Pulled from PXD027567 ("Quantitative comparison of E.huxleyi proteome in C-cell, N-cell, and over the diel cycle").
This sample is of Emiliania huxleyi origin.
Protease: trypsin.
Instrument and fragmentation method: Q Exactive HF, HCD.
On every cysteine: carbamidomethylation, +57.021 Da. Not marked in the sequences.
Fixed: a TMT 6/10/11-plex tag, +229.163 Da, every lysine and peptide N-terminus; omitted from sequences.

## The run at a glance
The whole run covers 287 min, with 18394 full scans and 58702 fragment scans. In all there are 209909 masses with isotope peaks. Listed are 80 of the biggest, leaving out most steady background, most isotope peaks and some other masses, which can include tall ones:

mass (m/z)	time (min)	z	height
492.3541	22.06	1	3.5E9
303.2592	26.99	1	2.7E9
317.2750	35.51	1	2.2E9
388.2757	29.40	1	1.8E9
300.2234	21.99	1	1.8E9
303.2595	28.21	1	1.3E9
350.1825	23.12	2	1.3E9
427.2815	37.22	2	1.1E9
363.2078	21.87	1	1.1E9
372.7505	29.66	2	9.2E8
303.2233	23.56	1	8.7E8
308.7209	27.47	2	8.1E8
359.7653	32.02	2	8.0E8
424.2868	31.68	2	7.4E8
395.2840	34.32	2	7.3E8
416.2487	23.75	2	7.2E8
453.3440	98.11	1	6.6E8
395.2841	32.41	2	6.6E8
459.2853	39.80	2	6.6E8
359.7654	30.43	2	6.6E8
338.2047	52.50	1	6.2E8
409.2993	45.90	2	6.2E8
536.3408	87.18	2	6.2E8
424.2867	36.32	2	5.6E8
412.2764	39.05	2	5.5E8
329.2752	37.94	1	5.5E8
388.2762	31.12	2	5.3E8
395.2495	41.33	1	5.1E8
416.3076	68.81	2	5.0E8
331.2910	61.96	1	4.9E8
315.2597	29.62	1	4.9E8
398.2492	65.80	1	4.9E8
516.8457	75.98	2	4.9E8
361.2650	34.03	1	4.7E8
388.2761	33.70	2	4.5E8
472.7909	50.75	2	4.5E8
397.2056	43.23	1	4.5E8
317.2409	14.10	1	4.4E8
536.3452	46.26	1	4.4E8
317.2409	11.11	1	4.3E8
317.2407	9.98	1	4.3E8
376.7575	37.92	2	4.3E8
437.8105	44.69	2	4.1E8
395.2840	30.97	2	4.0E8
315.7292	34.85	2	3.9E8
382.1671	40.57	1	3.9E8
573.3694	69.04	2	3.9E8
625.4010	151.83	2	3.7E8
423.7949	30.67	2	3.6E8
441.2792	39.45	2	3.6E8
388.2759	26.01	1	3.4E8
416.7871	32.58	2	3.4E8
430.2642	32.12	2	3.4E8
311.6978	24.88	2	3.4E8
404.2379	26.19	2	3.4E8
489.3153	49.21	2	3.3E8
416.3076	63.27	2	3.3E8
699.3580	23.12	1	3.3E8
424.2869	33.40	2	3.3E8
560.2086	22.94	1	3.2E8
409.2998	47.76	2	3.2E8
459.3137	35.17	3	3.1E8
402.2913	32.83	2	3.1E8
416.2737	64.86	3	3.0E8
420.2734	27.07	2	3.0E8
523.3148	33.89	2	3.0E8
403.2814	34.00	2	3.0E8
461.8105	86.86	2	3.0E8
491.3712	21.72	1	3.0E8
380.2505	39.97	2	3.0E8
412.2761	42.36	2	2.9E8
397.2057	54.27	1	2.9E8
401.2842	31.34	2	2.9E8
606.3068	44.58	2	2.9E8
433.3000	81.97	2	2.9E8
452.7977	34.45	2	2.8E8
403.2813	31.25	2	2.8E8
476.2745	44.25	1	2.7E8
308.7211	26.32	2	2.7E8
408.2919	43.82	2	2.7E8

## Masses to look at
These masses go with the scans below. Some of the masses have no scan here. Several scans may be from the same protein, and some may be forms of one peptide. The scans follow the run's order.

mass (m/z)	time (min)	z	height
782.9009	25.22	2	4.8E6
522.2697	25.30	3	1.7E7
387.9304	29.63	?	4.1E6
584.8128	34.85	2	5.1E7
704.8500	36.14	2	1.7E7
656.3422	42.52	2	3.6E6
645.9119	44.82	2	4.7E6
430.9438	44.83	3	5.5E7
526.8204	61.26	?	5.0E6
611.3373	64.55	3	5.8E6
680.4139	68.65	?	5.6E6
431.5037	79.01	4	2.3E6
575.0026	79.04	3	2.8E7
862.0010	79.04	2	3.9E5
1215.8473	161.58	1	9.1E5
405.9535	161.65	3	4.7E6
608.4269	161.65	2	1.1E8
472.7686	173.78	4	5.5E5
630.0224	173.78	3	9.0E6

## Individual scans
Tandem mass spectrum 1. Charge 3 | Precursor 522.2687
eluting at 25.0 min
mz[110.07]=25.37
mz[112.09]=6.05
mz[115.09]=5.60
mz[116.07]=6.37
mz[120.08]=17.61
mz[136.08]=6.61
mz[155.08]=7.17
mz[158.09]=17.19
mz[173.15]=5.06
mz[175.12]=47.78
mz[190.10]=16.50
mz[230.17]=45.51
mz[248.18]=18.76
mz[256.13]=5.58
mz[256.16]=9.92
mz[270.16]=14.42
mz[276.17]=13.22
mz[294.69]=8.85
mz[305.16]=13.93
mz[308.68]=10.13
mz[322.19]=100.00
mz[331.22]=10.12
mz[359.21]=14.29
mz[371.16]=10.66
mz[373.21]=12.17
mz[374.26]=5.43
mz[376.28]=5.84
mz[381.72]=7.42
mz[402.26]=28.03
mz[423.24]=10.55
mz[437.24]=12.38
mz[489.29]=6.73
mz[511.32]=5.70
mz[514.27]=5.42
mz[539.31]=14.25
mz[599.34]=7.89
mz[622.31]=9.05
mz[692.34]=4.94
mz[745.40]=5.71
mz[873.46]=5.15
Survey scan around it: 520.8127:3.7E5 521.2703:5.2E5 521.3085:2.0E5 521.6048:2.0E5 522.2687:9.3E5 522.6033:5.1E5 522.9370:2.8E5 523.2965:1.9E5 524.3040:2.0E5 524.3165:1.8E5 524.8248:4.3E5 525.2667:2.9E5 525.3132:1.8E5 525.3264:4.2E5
Peak annotations: 175.12: y1 +R; 322.19: y2 +F; 692.34: y6; 308.68: b3²⁺ +RTE; 745.40: b4 +E; 373.21: b4²⁺; 873.46: b5 +Q; 437.24: b5²⁺; 514.27: b7²⁺ +PG; 622.31: b9²⁺ +TD; 158.09: y1-NH3; 305.16: y2-NH3; 599.34: b3-NH3; 155.08: internal PG; 256.13: internal PGT; 371.16: internal PGTD; 112.09: imm(R-NH3); 120.08: imm(F); 230.17: cleaved tag
Proposed sequence: RTEEQPGTDFR
How sure: 99%
Not ruled out: n/a
Protein: methionine adenosyltransferase (EHUX00137_LOCUS9428, A0A7S3RWI7)

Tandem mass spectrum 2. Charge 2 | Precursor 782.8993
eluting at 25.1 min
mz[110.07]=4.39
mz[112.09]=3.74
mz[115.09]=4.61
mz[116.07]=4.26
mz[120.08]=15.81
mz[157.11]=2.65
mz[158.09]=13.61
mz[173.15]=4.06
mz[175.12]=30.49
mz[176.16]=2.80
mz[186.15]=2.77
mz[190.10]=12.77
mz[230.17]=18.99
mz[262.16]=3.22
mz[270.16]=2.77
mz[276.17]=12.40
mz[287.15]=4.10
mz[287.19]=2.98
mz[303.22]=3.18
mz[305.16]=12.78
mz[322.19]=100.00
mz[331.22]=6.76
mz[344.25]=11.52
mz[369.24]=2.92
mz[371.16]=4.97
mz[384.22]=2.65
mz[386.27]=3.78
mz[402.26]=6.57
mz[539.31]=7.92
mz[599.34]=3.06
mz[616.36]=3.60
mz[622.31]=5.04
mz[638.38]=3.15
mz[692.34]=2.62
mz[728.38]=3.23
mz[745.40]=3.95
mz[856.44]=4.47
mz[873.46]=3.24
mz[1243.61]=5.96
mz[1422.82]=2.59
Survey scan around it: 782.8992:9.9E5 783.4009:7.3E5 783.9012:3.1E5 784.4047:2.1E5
The same neutral mass as scan 1, in a different charge state and at about the same time. Recurring here: that scan's b4, b5, b9²⁺, y1, y2 and y6.
Peak annotations: 175.12: y1 +R; 322.19: y2 +F; 692.34: y6; 386.27: b1 +R; 616.36: b3 +TE; 745.40: b4 +E; 873.46: b5 +Q; 1243.61: b9; 622.31: b9²⁺; 157.11: y1-H2O; 158.09: y1-NH3; 305.16: y2-NH3; 599.34: b3-NH3; 728.38: b4-NH3; 856.44: b5-NH3; 371.16: internal PGTD; 112.09: imm(R-NH3); 120.08: imm(F); 230.17: cleaved tag
Proposed sequence: RTEEQPGTDFR
How sure: 99%
Not ruled out: n/a
Protein: methionine adenosyltransferase (EHUX00137_LOCUS9428, A0A7S3RWI7)

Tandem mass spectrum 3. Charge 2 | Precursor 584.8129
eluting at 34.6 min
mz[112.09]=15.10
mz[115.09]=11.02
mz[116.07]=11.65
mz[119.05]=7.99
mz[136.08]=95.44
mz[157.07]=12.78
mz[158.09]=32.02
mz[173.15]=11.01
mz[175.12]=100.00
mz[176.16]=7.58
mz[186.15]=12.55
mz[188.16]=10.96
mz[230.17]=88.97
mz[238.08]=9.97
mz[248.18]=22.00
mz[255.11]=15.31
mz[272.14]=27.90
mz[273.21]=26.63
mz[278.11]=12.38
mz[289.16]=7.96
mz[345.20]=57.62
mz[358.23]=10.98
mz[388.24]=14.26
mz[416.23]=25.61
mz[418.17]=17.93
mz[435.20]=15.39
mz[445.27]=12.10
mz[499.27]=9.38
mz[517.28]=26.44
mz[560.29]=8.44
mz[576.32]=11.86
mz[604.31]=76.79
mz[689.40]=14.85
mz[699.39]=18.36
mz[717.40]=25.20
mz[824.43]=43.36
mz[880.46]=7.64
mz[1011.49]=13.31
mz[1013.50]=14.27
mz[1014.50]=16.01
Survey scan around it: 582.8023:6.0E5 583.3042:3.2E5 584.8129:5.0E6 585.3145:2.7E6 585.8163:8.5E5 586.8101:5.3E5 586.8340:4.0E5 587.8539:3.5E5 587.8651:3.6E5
Peak annotations: 175.12: y1 +R; 289.16: y2 +N; 824.43: y7; 345.20: b1 +D; 416.23: b2 +A; 517.28: b3 +T; 604.31: b4 +S; 717.40: b5 +I; 880.46: b6 +Y; 158.09: y1-NH3; 272.14: y2-NH3; 435.20: y3-NH3; 499.27: b3-H2O; 699.39: b5-H2O; 388.24: a2; 576.32: a4; 689.40: a5; 278.11: internal YN; 112.09: imm(R-NH3); 136.08: imm(Y); 230.17: cleaved tag
Proposed sequence: DATSIYNR
How sure: 99%
Not ruled out: n/a
Protein: methionine adenosyltransferase (EHUX00137_LOCUS9428, A0A7S3RWI7)

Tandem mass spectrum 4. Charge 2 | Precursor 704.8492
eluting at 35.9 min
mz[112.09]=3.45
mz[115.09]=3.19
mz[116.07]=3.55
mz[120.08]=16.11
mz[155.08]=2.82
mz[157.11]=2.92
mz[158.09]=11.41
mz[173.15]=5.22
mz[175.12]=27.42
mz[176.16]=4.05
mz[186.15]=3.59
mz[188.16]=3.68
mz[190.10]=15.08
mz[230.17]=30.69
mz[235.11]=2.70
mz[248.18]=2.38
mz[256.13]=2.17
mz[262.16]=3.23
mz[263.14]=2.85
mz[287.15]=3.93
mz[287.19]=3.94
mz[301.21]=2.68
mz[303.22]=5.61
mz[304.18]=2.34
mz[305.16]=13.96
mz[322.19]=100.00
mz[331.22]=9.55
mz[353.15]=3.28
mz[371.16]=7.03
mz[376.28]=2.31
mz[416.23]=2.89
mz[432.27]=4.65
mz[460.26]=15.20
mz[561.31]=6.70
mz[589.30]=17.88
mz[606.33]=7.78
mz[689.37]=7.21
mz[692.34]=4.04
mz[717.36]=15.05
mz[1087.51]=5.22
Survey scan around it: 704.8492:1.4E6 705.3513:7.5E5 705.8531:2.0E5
Relative to scan 2, the neutral mass is about 156.10 Da lighter. The peaks in common include that scan's y1, y2 and y6. Shifted by that mass: that scan's b3 to 460.26 (b2 here), b4 to 589.30 (b3 here), b5 to 717.36 (b4 here), b9 to 1087.51 (b8 here).
Peak annotations: 175.12: y1 +R; 322.19: y2 +F; 692.34: y6; 331.22: b1 +T; 460.26: b2 +E; 589.30: b3 +E; 717.36: b4 +Q; 1087.51: b8; 157.11: y1-H2O; 158.09: y1-NH3; 304.18: y2-H2O; 305.16: y2-NH3; 303.22: a1; 432.27: a2; 561.31: a3; 689.37: a4; 155.08: internal PG; 256.13: internal PGT; 371.16: internal PGTD; 112.09: imm(R-NH3); 120.08: imm(F); 230.17: cleaved tag
Proposed sequence: TEEQPGTDFR
How sure: 99%
Not ruled out: n/a
Protein: methionine adenosyltransferase (EHUX00137_LOCUS9428, A0A7S3RWI7)

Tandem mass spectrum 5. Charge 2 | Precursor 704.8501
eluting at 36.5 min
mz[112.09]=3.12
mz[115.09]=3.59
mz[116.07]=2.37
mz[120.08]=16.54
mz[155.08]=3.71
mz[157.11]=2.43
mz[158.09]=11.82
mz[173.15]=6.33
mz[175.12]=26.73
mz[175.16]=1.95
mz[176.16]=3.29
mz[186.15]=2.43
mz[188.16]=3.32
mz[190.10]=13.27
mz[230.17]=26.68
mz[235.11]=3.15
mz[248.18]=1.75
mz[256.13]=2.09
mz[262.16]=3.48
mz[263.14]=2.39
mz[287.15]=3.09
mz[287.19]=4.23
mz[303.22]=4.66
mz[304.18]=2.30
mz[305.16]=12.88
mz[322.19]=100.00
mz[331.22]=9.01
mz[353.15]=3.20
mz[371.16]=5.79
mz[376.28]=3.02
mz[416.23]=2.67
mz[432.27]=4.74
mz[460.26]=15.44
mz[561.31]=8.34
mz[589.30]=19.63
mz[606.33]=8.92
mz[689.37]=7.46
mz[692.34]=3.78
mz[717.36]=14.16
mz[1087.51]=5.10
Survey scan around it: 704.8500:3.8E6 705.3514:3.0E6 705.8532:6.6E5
Same precursor as scan 4. Shared peaks include that scan's b1, b2, b3, b4, b8, y1, y2 and y6.
Peak annotations: 175.12: y1 +R; 322.19: y2 +F; 692.34: y6; 331.22: b1 +T; 460.26: b2 +E; 589.30: b3 +E; 717.36: b4 +Q; 1087.51: b8; 157.11: y1-H2O; 158.09: y1-NH3; 304.18: y2-H2O; 305.16: y2-NH3; 303.22: a1; 432.27: a2; 561.31: a3; 689.37: a4; 155.08: internal PG; 256.13: internal PGT; 371.16: internal PGTD; 112.09: imm(R-NH3); 120.08: imm(F); 230.17: cleaved tag
Proposed sequence: TEEQPGTDFR
How sure: 99%
Not ruled out: n/a
Protein: methionine adenosyltransferase (EHUX00137_LOCUS9428, A0A7S3RWI7)

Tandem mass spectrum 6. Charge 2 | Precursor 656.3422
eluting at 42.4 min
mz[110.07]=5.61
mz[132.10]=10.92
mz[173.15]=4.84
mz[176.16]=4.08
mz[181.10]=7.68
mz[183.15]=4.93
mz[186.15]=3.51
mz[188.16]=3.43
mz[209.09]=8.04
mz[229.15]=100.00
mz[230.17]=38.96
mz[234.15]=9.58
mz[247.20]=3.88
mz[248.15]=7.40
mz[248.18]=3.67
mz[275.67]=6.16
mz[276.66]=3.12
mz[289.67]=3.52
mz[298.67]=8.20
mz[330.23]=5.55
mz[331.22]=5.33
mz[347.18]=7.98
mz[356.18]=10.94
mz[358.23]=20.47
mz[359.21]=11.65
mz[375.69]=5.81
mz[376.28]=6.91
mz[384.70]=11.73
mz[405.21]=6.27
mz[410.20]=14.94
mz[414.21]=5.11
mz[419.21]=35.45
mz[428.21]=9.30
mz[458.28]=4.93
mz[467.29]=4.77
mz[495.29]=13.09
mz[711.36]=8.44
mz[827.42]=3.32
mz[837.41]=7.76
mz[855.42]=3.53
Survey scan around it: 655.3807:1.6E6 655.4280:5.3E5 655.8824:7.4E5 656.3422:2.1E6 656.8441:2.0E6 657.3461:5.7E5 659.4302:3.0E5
Peak annotations: 132.10: y1 +L; 229.15: y2 +P; 358.23: b1 +Q; 495.29: b2 +H; 711.36: b4 +TD; 384.70: b5²⁺ +G; 855.42: b6 +S; 428.21: b6²⁺; 375.69: b5-H2O²⁺; 837.41: b6-H2O; 419.21: b6-H2O²⁺; 330.23: a1; 467.29: a2; 827.42: a6; 110.07: imm(H); 230.17: cleaved tag
Proposed sequence: QHTDGSVEPL
How sure: 99%
Not ruled out: n/a
Protein: methionine adenosyltransferase (EHUX00137_LOCUS9428, A0A7S3RWI7)

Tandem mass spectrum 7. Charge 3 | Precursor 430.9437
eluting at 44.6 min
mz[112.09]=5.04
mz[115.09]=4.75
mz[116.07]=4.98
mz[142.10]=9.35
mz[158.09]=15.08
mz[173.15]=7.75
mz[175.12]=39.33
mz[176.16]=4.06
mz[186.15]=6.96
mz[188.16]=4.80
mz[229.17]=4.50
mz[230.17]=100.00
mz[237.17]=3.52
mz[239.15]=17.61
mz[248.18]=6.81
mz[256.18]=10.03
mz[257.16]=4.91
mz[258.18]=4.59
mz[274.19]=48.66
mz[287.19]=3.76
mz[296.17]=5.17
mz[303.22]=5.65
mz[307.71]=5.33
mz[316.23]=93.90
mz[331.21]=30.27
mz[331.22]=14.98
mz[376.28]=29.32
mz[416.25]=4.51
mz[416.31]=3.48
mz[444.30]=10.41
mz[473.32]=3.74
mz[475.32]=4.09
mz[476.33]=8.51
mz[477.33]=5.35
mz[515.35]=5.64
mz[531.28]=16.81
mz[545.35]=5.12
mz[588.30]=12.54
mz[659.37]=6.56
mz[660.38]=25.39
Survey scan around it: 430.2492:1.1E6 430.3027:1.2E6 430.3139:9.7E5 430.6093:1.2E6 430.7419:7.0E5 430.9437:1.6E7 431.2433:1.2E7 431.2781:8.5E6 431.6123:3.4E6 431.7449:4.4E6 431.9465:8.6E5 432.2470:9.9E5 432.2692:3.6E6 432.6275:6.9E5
Peak annotations: 376.28: y1 +K; 316.23: y3²⁺ +VR; 331.22: b1 +T; 444.30: b2 +L; 545.35: b3 +T; 660.38: b4 +D; 515.35: y2-NH3; 258.18: y2-NH3²⁺; 307.71: y3-NH3²⁺; 303.22: a1; 416.31: a2; 112.09: imm(R-NH3); 230.17: cleaved tag
Proposed sequence: TLTDVRK
How sure: 90%
Not ruled out: n/a
Protein: methionine adenosyltransferase (EHUX00137_LOCUS9428, A0A7S3RWI7)

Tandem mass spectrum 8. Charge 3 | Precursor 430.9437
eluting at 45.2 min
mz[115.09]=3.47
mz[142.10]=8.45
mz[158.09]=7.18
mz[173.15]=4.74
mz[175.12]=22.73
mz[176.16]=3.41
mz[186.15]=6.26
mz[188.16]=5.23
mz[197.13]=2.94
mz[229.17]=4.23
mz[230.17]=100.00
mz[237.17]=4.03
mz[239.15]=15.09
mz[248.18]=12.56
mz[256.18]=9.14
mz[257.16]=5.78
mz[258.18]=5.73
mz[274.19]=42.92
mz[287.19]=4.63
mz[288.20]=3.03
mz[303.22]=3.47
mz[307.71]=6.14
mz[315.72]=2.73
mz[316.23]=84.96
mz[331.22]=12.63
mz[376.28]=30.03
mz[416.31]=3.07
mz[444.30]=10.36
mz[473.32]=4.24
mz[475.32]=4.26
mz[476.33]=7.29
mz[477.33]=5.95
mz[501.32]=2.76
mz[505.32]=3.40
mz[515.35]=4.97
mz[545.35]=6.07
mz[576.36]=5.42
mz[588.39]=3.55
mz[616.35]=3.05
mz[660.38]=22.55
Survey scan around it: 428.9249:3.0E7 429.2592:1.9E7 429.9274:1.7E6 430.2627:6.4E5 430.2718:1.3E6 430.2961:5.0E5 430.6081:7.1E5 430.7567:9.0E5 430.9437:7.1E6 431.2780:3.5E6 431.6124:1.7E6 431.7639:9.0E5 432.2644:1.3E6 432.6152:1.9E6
Same precursor as scan 7. The peaks in common include scan 7's b1, b2, b3, b4, y1 and y3²⁺.
Peak annotations: 376.28: y1 +K; 316.23: y3²⁺ +VR; 331.22: b1 +T; 444.30: b2 +L; 545.35: b3 +T; 660.38: b4 +D; 515.35: y2-NH3; 258.18: y2-NH3²⁺; 307.71: y3-NH3²⁺; 303.22: a1; 416.31: a2; 230.17: cleaved tag
Proposed sequence: TLTDVRK
How sure: 90%
Not ruled out: n/a
Protein: methionine adenosyltransferase (EHUX00137_LOCUS9428, A0A7S3RWI7)

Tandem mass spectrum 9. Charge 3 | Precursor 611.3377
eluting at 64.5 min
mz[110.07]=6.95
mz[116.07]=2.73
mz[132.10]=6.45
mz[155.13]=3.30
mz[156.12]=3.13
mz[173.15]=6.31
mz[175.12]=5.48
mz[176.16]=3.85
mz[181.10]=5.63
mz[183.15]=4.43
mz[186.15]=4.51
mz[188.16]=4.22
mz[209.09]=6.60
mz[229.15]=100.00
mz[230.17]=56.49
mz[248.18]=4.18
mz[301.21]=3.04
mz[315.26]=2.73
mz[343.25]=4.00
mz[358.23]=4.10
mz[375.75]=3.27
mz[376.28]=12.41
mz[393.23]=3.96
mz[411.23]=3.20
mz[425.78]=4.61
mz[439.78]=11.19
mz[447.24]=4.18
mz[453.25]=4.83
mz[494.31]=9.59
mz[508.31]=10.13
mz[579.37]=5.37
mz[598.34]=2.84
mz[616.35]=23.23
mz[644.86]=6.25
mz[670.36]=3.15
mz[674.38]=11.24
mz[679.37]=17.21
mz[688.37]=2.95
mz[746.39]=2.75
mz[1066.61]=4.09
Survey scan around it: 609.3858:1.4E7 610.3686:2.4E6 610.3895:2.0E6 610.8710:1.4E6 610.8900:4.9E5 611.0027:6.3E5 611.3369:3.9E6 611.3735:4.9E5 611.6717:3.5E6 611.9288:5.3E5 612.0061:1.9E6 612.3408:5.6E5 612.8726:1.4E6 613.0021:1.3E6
Relative to scan 6, the neutral mass is about 520.32 Da heavier. Shared peaks include that scan's y1 and y2. Moved by the same mass, divided by the ion's charge: scan 6's b5²⁺ to 644.86 (b7²⁺ here), b6²⁺ to 688.37 (b8²⁺ here).
Peak annotations: 132.10: y1 +L; 229.15: y2 +P; 393.23: b1 +Y; 375.75: b2²⁺ +K; 439.78: b3²⁺ +Q; 508.31: b4²⁺ +H; 616.35: b6²⁺ +TD; 644.86: b7²⁺ +G; 688.37: b8²⁺ +S; 679.37: b8-H2O²⁺; 110.07: imm(H); 230.17: cleaved tag
Proposed sequence: YKQHTDGSVEPL
How sure: 99%
Not ruled out: n/a
Protein: methionine adenosyltransferase (EHUX00137_LOCUS9428, A0A7S3RWI7)

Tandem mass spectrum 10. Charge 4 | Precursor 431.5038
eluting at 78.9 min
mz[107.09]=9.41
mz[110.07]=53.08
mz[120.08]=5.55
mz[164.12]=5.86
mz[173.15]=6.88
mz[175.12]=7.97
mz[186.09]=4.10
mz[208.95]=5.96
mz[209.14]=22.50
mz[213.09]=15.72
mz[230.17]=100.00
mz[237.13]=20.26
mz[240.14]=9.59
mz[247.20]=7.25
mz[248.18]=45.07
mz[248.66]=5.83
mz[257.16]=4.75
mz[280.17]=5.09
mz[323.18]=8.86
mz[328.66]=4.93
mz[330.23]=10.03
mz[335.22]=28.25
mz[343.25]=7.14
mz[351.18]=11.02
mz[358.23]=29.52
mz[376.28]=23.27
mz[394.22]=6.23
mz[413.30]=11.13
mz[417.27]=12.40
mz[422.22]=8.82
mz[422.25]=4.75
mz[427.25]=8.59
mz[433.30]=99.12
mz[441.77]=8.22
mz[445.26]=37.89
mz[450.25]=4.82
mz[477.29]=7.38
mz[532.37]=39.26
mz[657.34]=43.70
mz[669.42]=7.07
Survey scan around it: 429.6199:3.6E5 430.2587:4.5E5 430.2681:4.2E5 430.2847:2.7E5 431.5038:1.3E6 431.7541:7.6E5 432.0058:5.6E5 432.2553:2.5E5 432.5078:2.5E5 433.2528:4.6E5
Peak annotations: 376.28: y1 +K; 433.30: y2 +G; 532.37: y3 +V; 669.42: y4 +H; 335.22: y4²⁺; 441.77: y7²⁺ +GGV; 477.29: y8²⁺ +A; 358.23: b1 +Q; 445.26: b2 +S; 657.34: b4 +PD; 330.23: a1; 417.27: a2; 427.25: parent-NH3⁴⁺; 186.09: internal AGG; 209.14: internal VH-CO; 213.09: internal PD; 237.13: internal VH; 351.18: internal GGVH; 110.07: imm(H); 230.17: cleaved tag
Proposed sequence: QSPDIAGGVHVGK
How sure: 99%
Not ruled out: n/a
Protein: methionine adenosyltransferase (EHUX00137_LOCUS9428, A0A7S3RWI7)

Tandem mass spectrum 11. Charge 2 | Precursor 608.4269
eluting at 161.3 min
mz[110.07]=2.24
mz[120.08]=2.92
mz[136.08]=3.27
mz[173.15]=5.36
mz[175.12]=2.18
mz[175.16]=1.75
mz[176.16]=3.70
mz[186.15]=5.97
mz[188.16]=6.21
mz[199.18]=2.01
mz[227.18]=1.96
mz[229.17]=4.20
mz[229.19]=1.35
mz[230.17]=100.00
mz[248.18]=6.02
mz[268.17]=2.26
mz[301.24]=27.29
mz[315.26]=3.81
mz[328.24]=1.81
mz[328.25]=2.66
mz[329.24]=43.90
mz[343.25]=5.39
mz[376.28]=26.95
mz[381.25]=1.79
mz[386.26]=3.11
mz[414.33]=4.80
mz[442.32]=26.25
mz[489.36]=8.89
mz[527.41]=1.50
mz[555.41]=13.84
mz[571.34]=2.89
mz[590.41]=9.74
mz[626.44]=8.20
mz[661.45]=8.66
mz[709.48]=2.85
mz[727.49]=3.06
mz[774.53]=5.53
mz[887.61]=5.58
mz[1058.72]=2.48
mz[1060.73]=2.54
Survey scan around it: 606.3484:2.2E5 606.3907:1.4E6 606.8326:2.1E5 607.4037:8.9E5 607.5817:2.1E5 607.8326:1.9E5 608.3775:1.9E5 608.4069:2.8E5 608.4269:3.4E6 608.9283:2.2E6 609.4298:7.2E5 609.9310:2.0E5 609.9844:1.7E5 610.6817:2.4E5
Peak annotations: 376.28: y1 +K; 489.36: y2 +L; 590.41: y3 +T; 661.45: y4 +A; 774.53: y5 +L; 887.61: y6 +I; 329.24: b1 +V; 442.32: b2 +I; 555.41: b3 +L; 626.44: b4 +A; 727.49: b5 +T; 709.48: b5-H2O; 301.24: a1; 414.33: a2; 527.41: a3; 199.18: internal IL-CO; 227.18: internal IL; 230.17: cleaved tag
Proposed sequence: VILATLK
How sure: 99%
Not ruled out: n/a
Protein: methionine adenosyltransferase (EHUX00137_LOCUS9428, A0A7S3RWI7)

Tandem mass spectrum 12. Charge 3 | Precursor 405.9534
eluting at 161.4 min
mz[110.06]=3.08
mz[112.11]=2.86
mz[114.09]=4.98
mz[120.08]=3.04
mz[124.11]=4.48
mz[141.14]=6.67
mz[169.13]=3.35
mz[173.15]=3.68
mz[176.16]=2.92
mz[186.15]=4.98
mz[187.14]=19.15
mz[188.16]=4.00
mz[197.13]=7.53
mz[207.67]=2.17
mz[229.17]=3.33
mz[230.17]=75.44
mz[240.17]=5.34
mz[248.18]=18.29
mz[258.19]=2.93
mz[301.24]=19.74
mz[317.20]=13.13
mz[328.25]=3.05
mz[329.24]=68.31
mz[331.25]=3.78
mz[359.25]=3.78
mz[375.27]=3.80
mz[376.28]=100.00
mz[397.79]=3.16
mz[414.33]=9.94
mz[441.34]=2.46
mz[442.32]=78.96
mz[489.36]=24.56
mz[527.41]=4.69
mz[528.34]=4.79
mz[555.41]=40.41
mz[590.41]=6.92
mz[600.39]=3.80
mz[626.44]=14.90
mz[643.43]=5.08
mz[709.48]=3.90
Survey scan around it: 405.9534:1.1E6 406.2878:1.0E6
Same neutral mass as scan 11, in a different charge state and at about the same time. Shared peaks include scan 11's b1, b2, b3, b4, y1, y2 and y3.
Peak annotations: 376.28: y1 +K; 489.36: y2 +L; 590.41: y3 +T; 329.24: b1 +V; 442.32: b2 +I; 555.41: b3 +L; 626.44: b4 +A; 359.25: y1-NH3; 643.43: y4-H2O; 709.48: b5-H2O; 301.24: a1; 414.33: a2; 527.41: a3; 230.17: cleaved tag
Proposed sequence: VILATLK
How sure: 99%
Not ruled out: n/a
Protein: methionine adenosyltransferase (EHUX00137_LOCUS9428, A0A7S3RWI7)

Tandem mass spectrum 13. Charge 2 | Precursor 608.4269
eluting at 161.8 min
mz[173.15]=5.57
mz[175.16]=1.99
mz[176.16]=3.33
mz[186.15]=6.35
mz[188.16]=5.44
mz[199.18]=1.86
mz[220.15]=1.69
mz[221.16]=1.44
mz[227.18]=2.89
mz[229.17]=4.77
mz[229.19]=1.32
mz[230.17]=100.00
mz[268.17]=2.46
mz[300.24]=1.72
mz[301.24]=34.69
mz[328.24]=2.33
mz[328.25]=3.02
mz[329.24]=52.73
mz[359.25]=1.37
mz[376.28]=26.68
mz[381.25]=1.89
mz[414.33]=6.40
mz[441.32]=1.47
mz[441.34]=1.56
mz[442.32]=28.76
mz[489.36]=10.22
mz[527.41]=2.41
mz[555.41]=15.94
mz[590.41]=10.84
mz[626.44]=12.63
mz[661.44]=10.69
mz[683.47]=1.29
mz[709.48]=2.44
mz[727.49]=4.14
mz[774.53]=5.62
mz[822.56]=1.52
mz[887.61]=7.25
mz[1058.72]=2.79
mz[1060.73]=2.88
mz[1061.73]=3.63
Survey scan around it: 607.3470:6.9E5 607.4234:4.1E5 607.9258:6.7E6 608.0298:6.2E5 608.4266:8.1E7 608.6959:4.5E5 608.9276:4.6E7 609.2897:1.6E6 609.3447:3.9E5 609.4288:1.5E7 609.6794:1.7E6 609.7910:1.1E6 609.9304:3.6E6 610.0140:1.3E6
The same precursor as scan 11. The peaks in common include scan 11's b4, b5, y1, y2, y3, y4, y5 and y6.
Peak annotations: 376.28: y1 +K; 489.36: y2 +L; 590.41: y3 +T; 661.44: y4 +A; 774.53: y5 +L; 887.61: y6 +I; 329.24: b1 +V; 442.32: b2 +I; 555.41: b3 +L; 626.44: b4 +A; 727.49: b5 +T; 359.25: y1-NH3; 709.48: b5-H2O; 822.56: b6-H2O; 301.24: a1; 414.33: a2; 527.41: a3; 199.18: internal IL-CO; 227.18: internal IL; 230.17: cleaved tag
Proposed sequence: VILATLK
How sure: 99%
Not ruled out: n/a
Protein: methionine adenosyltransferase (EHUX00137_LOCUS9428, A0A7S3RWI7)

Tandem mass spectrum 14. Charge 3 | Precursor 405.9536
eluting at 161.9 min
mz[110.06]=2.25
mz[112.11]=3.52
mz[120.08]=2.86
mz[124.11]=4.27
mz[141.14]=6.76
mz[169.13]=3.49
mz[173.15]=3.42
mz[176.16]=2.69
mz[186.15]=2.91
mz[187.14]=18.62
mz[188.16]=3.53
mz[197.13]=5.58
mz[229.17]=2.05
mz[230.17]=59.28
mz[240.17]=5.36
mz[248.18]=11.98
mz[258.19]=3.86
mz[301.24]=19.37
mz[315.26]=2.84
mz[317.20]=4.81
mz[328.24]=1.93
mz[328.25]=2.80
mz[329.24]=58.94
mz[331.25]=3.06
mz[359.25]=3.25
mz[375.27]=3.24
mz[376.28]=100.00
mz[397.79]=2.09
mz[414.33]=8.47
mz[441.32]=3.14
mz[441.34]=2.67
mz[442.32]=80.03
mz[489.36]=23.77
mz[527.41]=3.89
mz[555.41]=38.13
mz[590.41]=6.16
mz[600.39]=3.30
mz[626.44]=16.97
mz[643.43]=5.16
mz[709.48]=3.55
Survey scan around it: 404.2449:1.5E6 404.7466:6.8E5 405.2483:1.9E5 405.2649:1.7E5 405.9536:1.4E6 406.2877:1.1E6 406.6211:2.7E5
The same neutral mass as scan 11, at another charge. Shared peaks include that scan's b1, b2, b3, b4, y1, y2 and y3.
Peak annotations: 376.28: y1 +K; 489.36: y2 +L; 590.41: y3 +T; 329.24: b1 +V; 442.32: b2 +I; 555.41: b3 +L; 626.44: b4 +A; 359.25: y1-NH3; 643.43: y4-H2O; 709.48: b5-H2O; 301.24: a1; 414.33: a2; 527.41: a3; 230.17: cleaved tag
Proposed sequence: VILATLK
How sure: 99%
Not ruled out: n/a
Protein: methionine adenosyltransferase (EHUX00137_LOCUS9428, A0A7S3RWI7)

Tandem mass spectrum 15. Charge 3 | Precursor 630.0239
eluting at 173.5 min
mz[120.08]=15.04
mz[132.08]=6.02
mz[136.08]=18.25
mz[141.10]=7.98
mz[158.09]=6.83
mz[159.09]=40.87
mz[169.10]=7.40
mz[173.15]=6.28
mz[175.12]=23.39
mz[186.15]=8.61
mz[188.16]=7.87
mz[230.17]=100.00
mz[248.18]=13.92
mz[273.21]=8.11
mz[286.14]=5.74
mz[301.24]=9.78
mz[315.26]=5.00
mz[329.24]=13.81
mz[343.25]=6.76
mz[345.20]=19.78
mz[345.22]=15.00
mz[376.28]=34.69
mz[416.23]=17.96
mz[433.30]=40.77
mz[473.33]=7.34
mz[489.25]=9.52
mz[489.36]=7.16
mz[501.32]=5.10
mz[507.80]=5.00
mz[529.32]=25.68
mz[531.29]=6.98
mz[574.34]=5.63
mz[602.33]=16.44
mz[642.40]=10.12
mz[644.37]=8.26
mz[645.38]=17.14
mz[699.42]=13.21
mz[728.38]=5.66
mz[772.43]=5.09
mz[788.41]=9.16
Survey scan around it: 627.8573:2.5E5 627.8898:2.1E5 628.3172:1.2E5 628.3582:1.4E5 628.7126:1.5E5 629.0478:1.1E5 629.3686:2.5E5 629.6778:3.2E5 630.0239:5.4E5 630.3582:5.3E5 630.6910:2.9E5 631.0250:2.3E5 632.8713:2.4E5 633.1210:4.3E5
Peak annotations: 376.28: y1 +K; 433.30: y2 +G; 645.38: y4 +PD; 772.43: y11²⁺; 345.20: b1 +D; 489.25: b3 +GS; 602.33: b4 +L; 788.41: b5 +W; 728.38: b10²⁺; 574.34: a4; 159.09: imm(W); 230.17: cleaved tag
Proposed sequence: DGSLWWLRPDGK
How sure: 99%
Not ruled out: n/a
Protein: methionine adenosyltransferase (EHUX00137_LOCUS9428, A0A7S3RWI7)

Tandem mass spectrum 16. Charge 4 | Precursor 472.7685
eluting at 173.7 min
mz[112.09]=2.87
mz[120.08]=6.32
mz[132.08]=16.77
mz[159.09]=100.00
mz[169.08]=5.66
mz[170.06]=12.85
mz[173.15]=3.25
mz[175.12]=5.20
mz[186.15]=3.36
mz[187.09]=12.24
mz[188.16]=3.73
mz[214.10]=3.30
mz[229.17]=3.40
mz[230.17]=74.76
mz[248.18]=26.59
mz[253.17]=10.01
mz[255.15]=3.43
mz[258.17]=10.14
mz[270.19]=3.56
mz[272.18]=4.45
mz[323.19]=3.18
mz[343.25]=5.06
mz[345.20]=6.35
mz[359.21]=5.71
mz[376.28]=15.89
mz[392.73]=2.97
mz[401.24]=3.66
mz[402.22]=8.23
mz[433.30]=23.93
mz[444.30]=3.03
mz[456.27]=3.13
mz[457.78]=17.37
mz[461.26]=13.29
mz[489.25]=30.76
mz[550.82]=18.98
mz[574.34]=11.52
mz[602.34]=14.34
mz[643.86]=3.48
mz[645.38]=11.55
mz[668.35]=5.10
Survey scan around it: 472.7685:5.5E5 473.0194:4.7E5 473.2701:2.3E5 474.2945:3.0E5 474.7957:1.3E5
Same neutral mass as scan 15, in a different charge state and at about the same time. The peaks in common include that scan's b1, b3, b4, y1, y2 and y4.
Peak annotations: 376.28: y1 +K; 433.30: y2 +G; 645.38: y4 +PD; 323.19: y4²⁺; 401.24: y5²⁺ +R; 457.78: y6²⁺ +L; 550.82: y7²⁺ +W; 643.86: y8²⁺ +W; 345.20: b1 +D; 402.22: b2 +G; 489.25: b3 +S; 602.34: b4 +L; 392.73: y5-NH3²⁺; 461.26: a3; 574.34: a4; 270.19: internal LR; 456.27: internal WLR; 112.09: imm(R-NH3); 159.09: imm(W); 230.17: cleaved tag
Proposed sequence: DGSLWWLRPDGK
How sure: 99%
Not ruled out: n/a
Protein: methionine adenosyltransferase (EHUX00137_LOCUS9428, A0A7S3RWI7)

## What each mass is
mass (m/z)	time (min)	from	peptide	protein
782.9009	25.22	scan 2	RTEEQPGTDFR	methionine adenosyltransferase (A0A7S3RWI7)
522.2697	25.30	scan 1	RTEEQPGTDFR	methionine adenosyltransferase (A0A7S3RWI7)
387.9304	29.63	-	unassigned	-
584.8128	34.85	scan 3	DATSIYNR	methionine adenosyltransferase (A0A7S3RWI7)
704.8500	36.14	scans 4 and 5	TEEQPGTDFR	methionine adenosyltransferase (A0A7S3RWI7)
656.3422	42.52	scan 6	QHTDGSVEPL	methionine adenosyltransferase (A0A7S3RWI7)
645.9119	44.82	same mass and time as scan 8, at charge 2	TLTDVRK	methionine adenosyltransferase (A0A7S3RWI7)
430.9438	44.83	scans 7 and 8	TLTDVRK	methionine adenosyltransferase (A0A7S3RWI7)
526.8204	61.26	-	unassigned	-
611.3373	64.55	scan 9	YKQHTDGSVEPL	methionine adenosyltransferase (A0A7S3RWI7)
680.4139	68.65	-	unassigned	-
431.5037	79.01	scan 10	QSPDIAGGVHVGK	methionine adenosyltransferase (A0A7S3RWI7)
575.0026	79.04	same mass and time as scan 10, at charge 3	QSPDIAGGVHVGK	methionine adenosyltransferase (A0A7S3RWI7)
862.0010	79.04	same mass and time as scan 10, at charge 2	QSPDIAGGVHVGK	methionine adenosyltransferase (A0A7S3RWI7)
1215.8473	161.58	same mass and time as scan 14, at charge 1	VILATLK	methionine adenosyltransferase (A0A7S3RWI7)
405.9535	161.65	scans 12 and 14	VILATLK	methionine adenosyltransferase (A0A7S3RWI7)
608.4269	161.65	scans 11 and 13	VILATLK	methionine adenosyltransferase (A0A7S3RWI7)
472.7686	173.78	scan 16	DGSLWWLRPDGK	methionine adenosyltransferase (A0A7S3RWI7)
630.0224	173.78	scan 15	DGSLWWLRPDGK	methionine adenosyltransferase (A0A7S3RWI7)

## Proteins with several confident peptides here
- Scans 1, 2, 3, 4, 5, 6, 7, 8, 9, 10, 11, 12, 13, 14, 15 and 16: 9 peptides of methionine adenosyltransferase (EHUX00137_LOCUS9428, A0A7S3RWI7). These scans cover residues 138-150, 188-206, 213-224, 243-253, 277-283 and 292-299 of its 493 residues.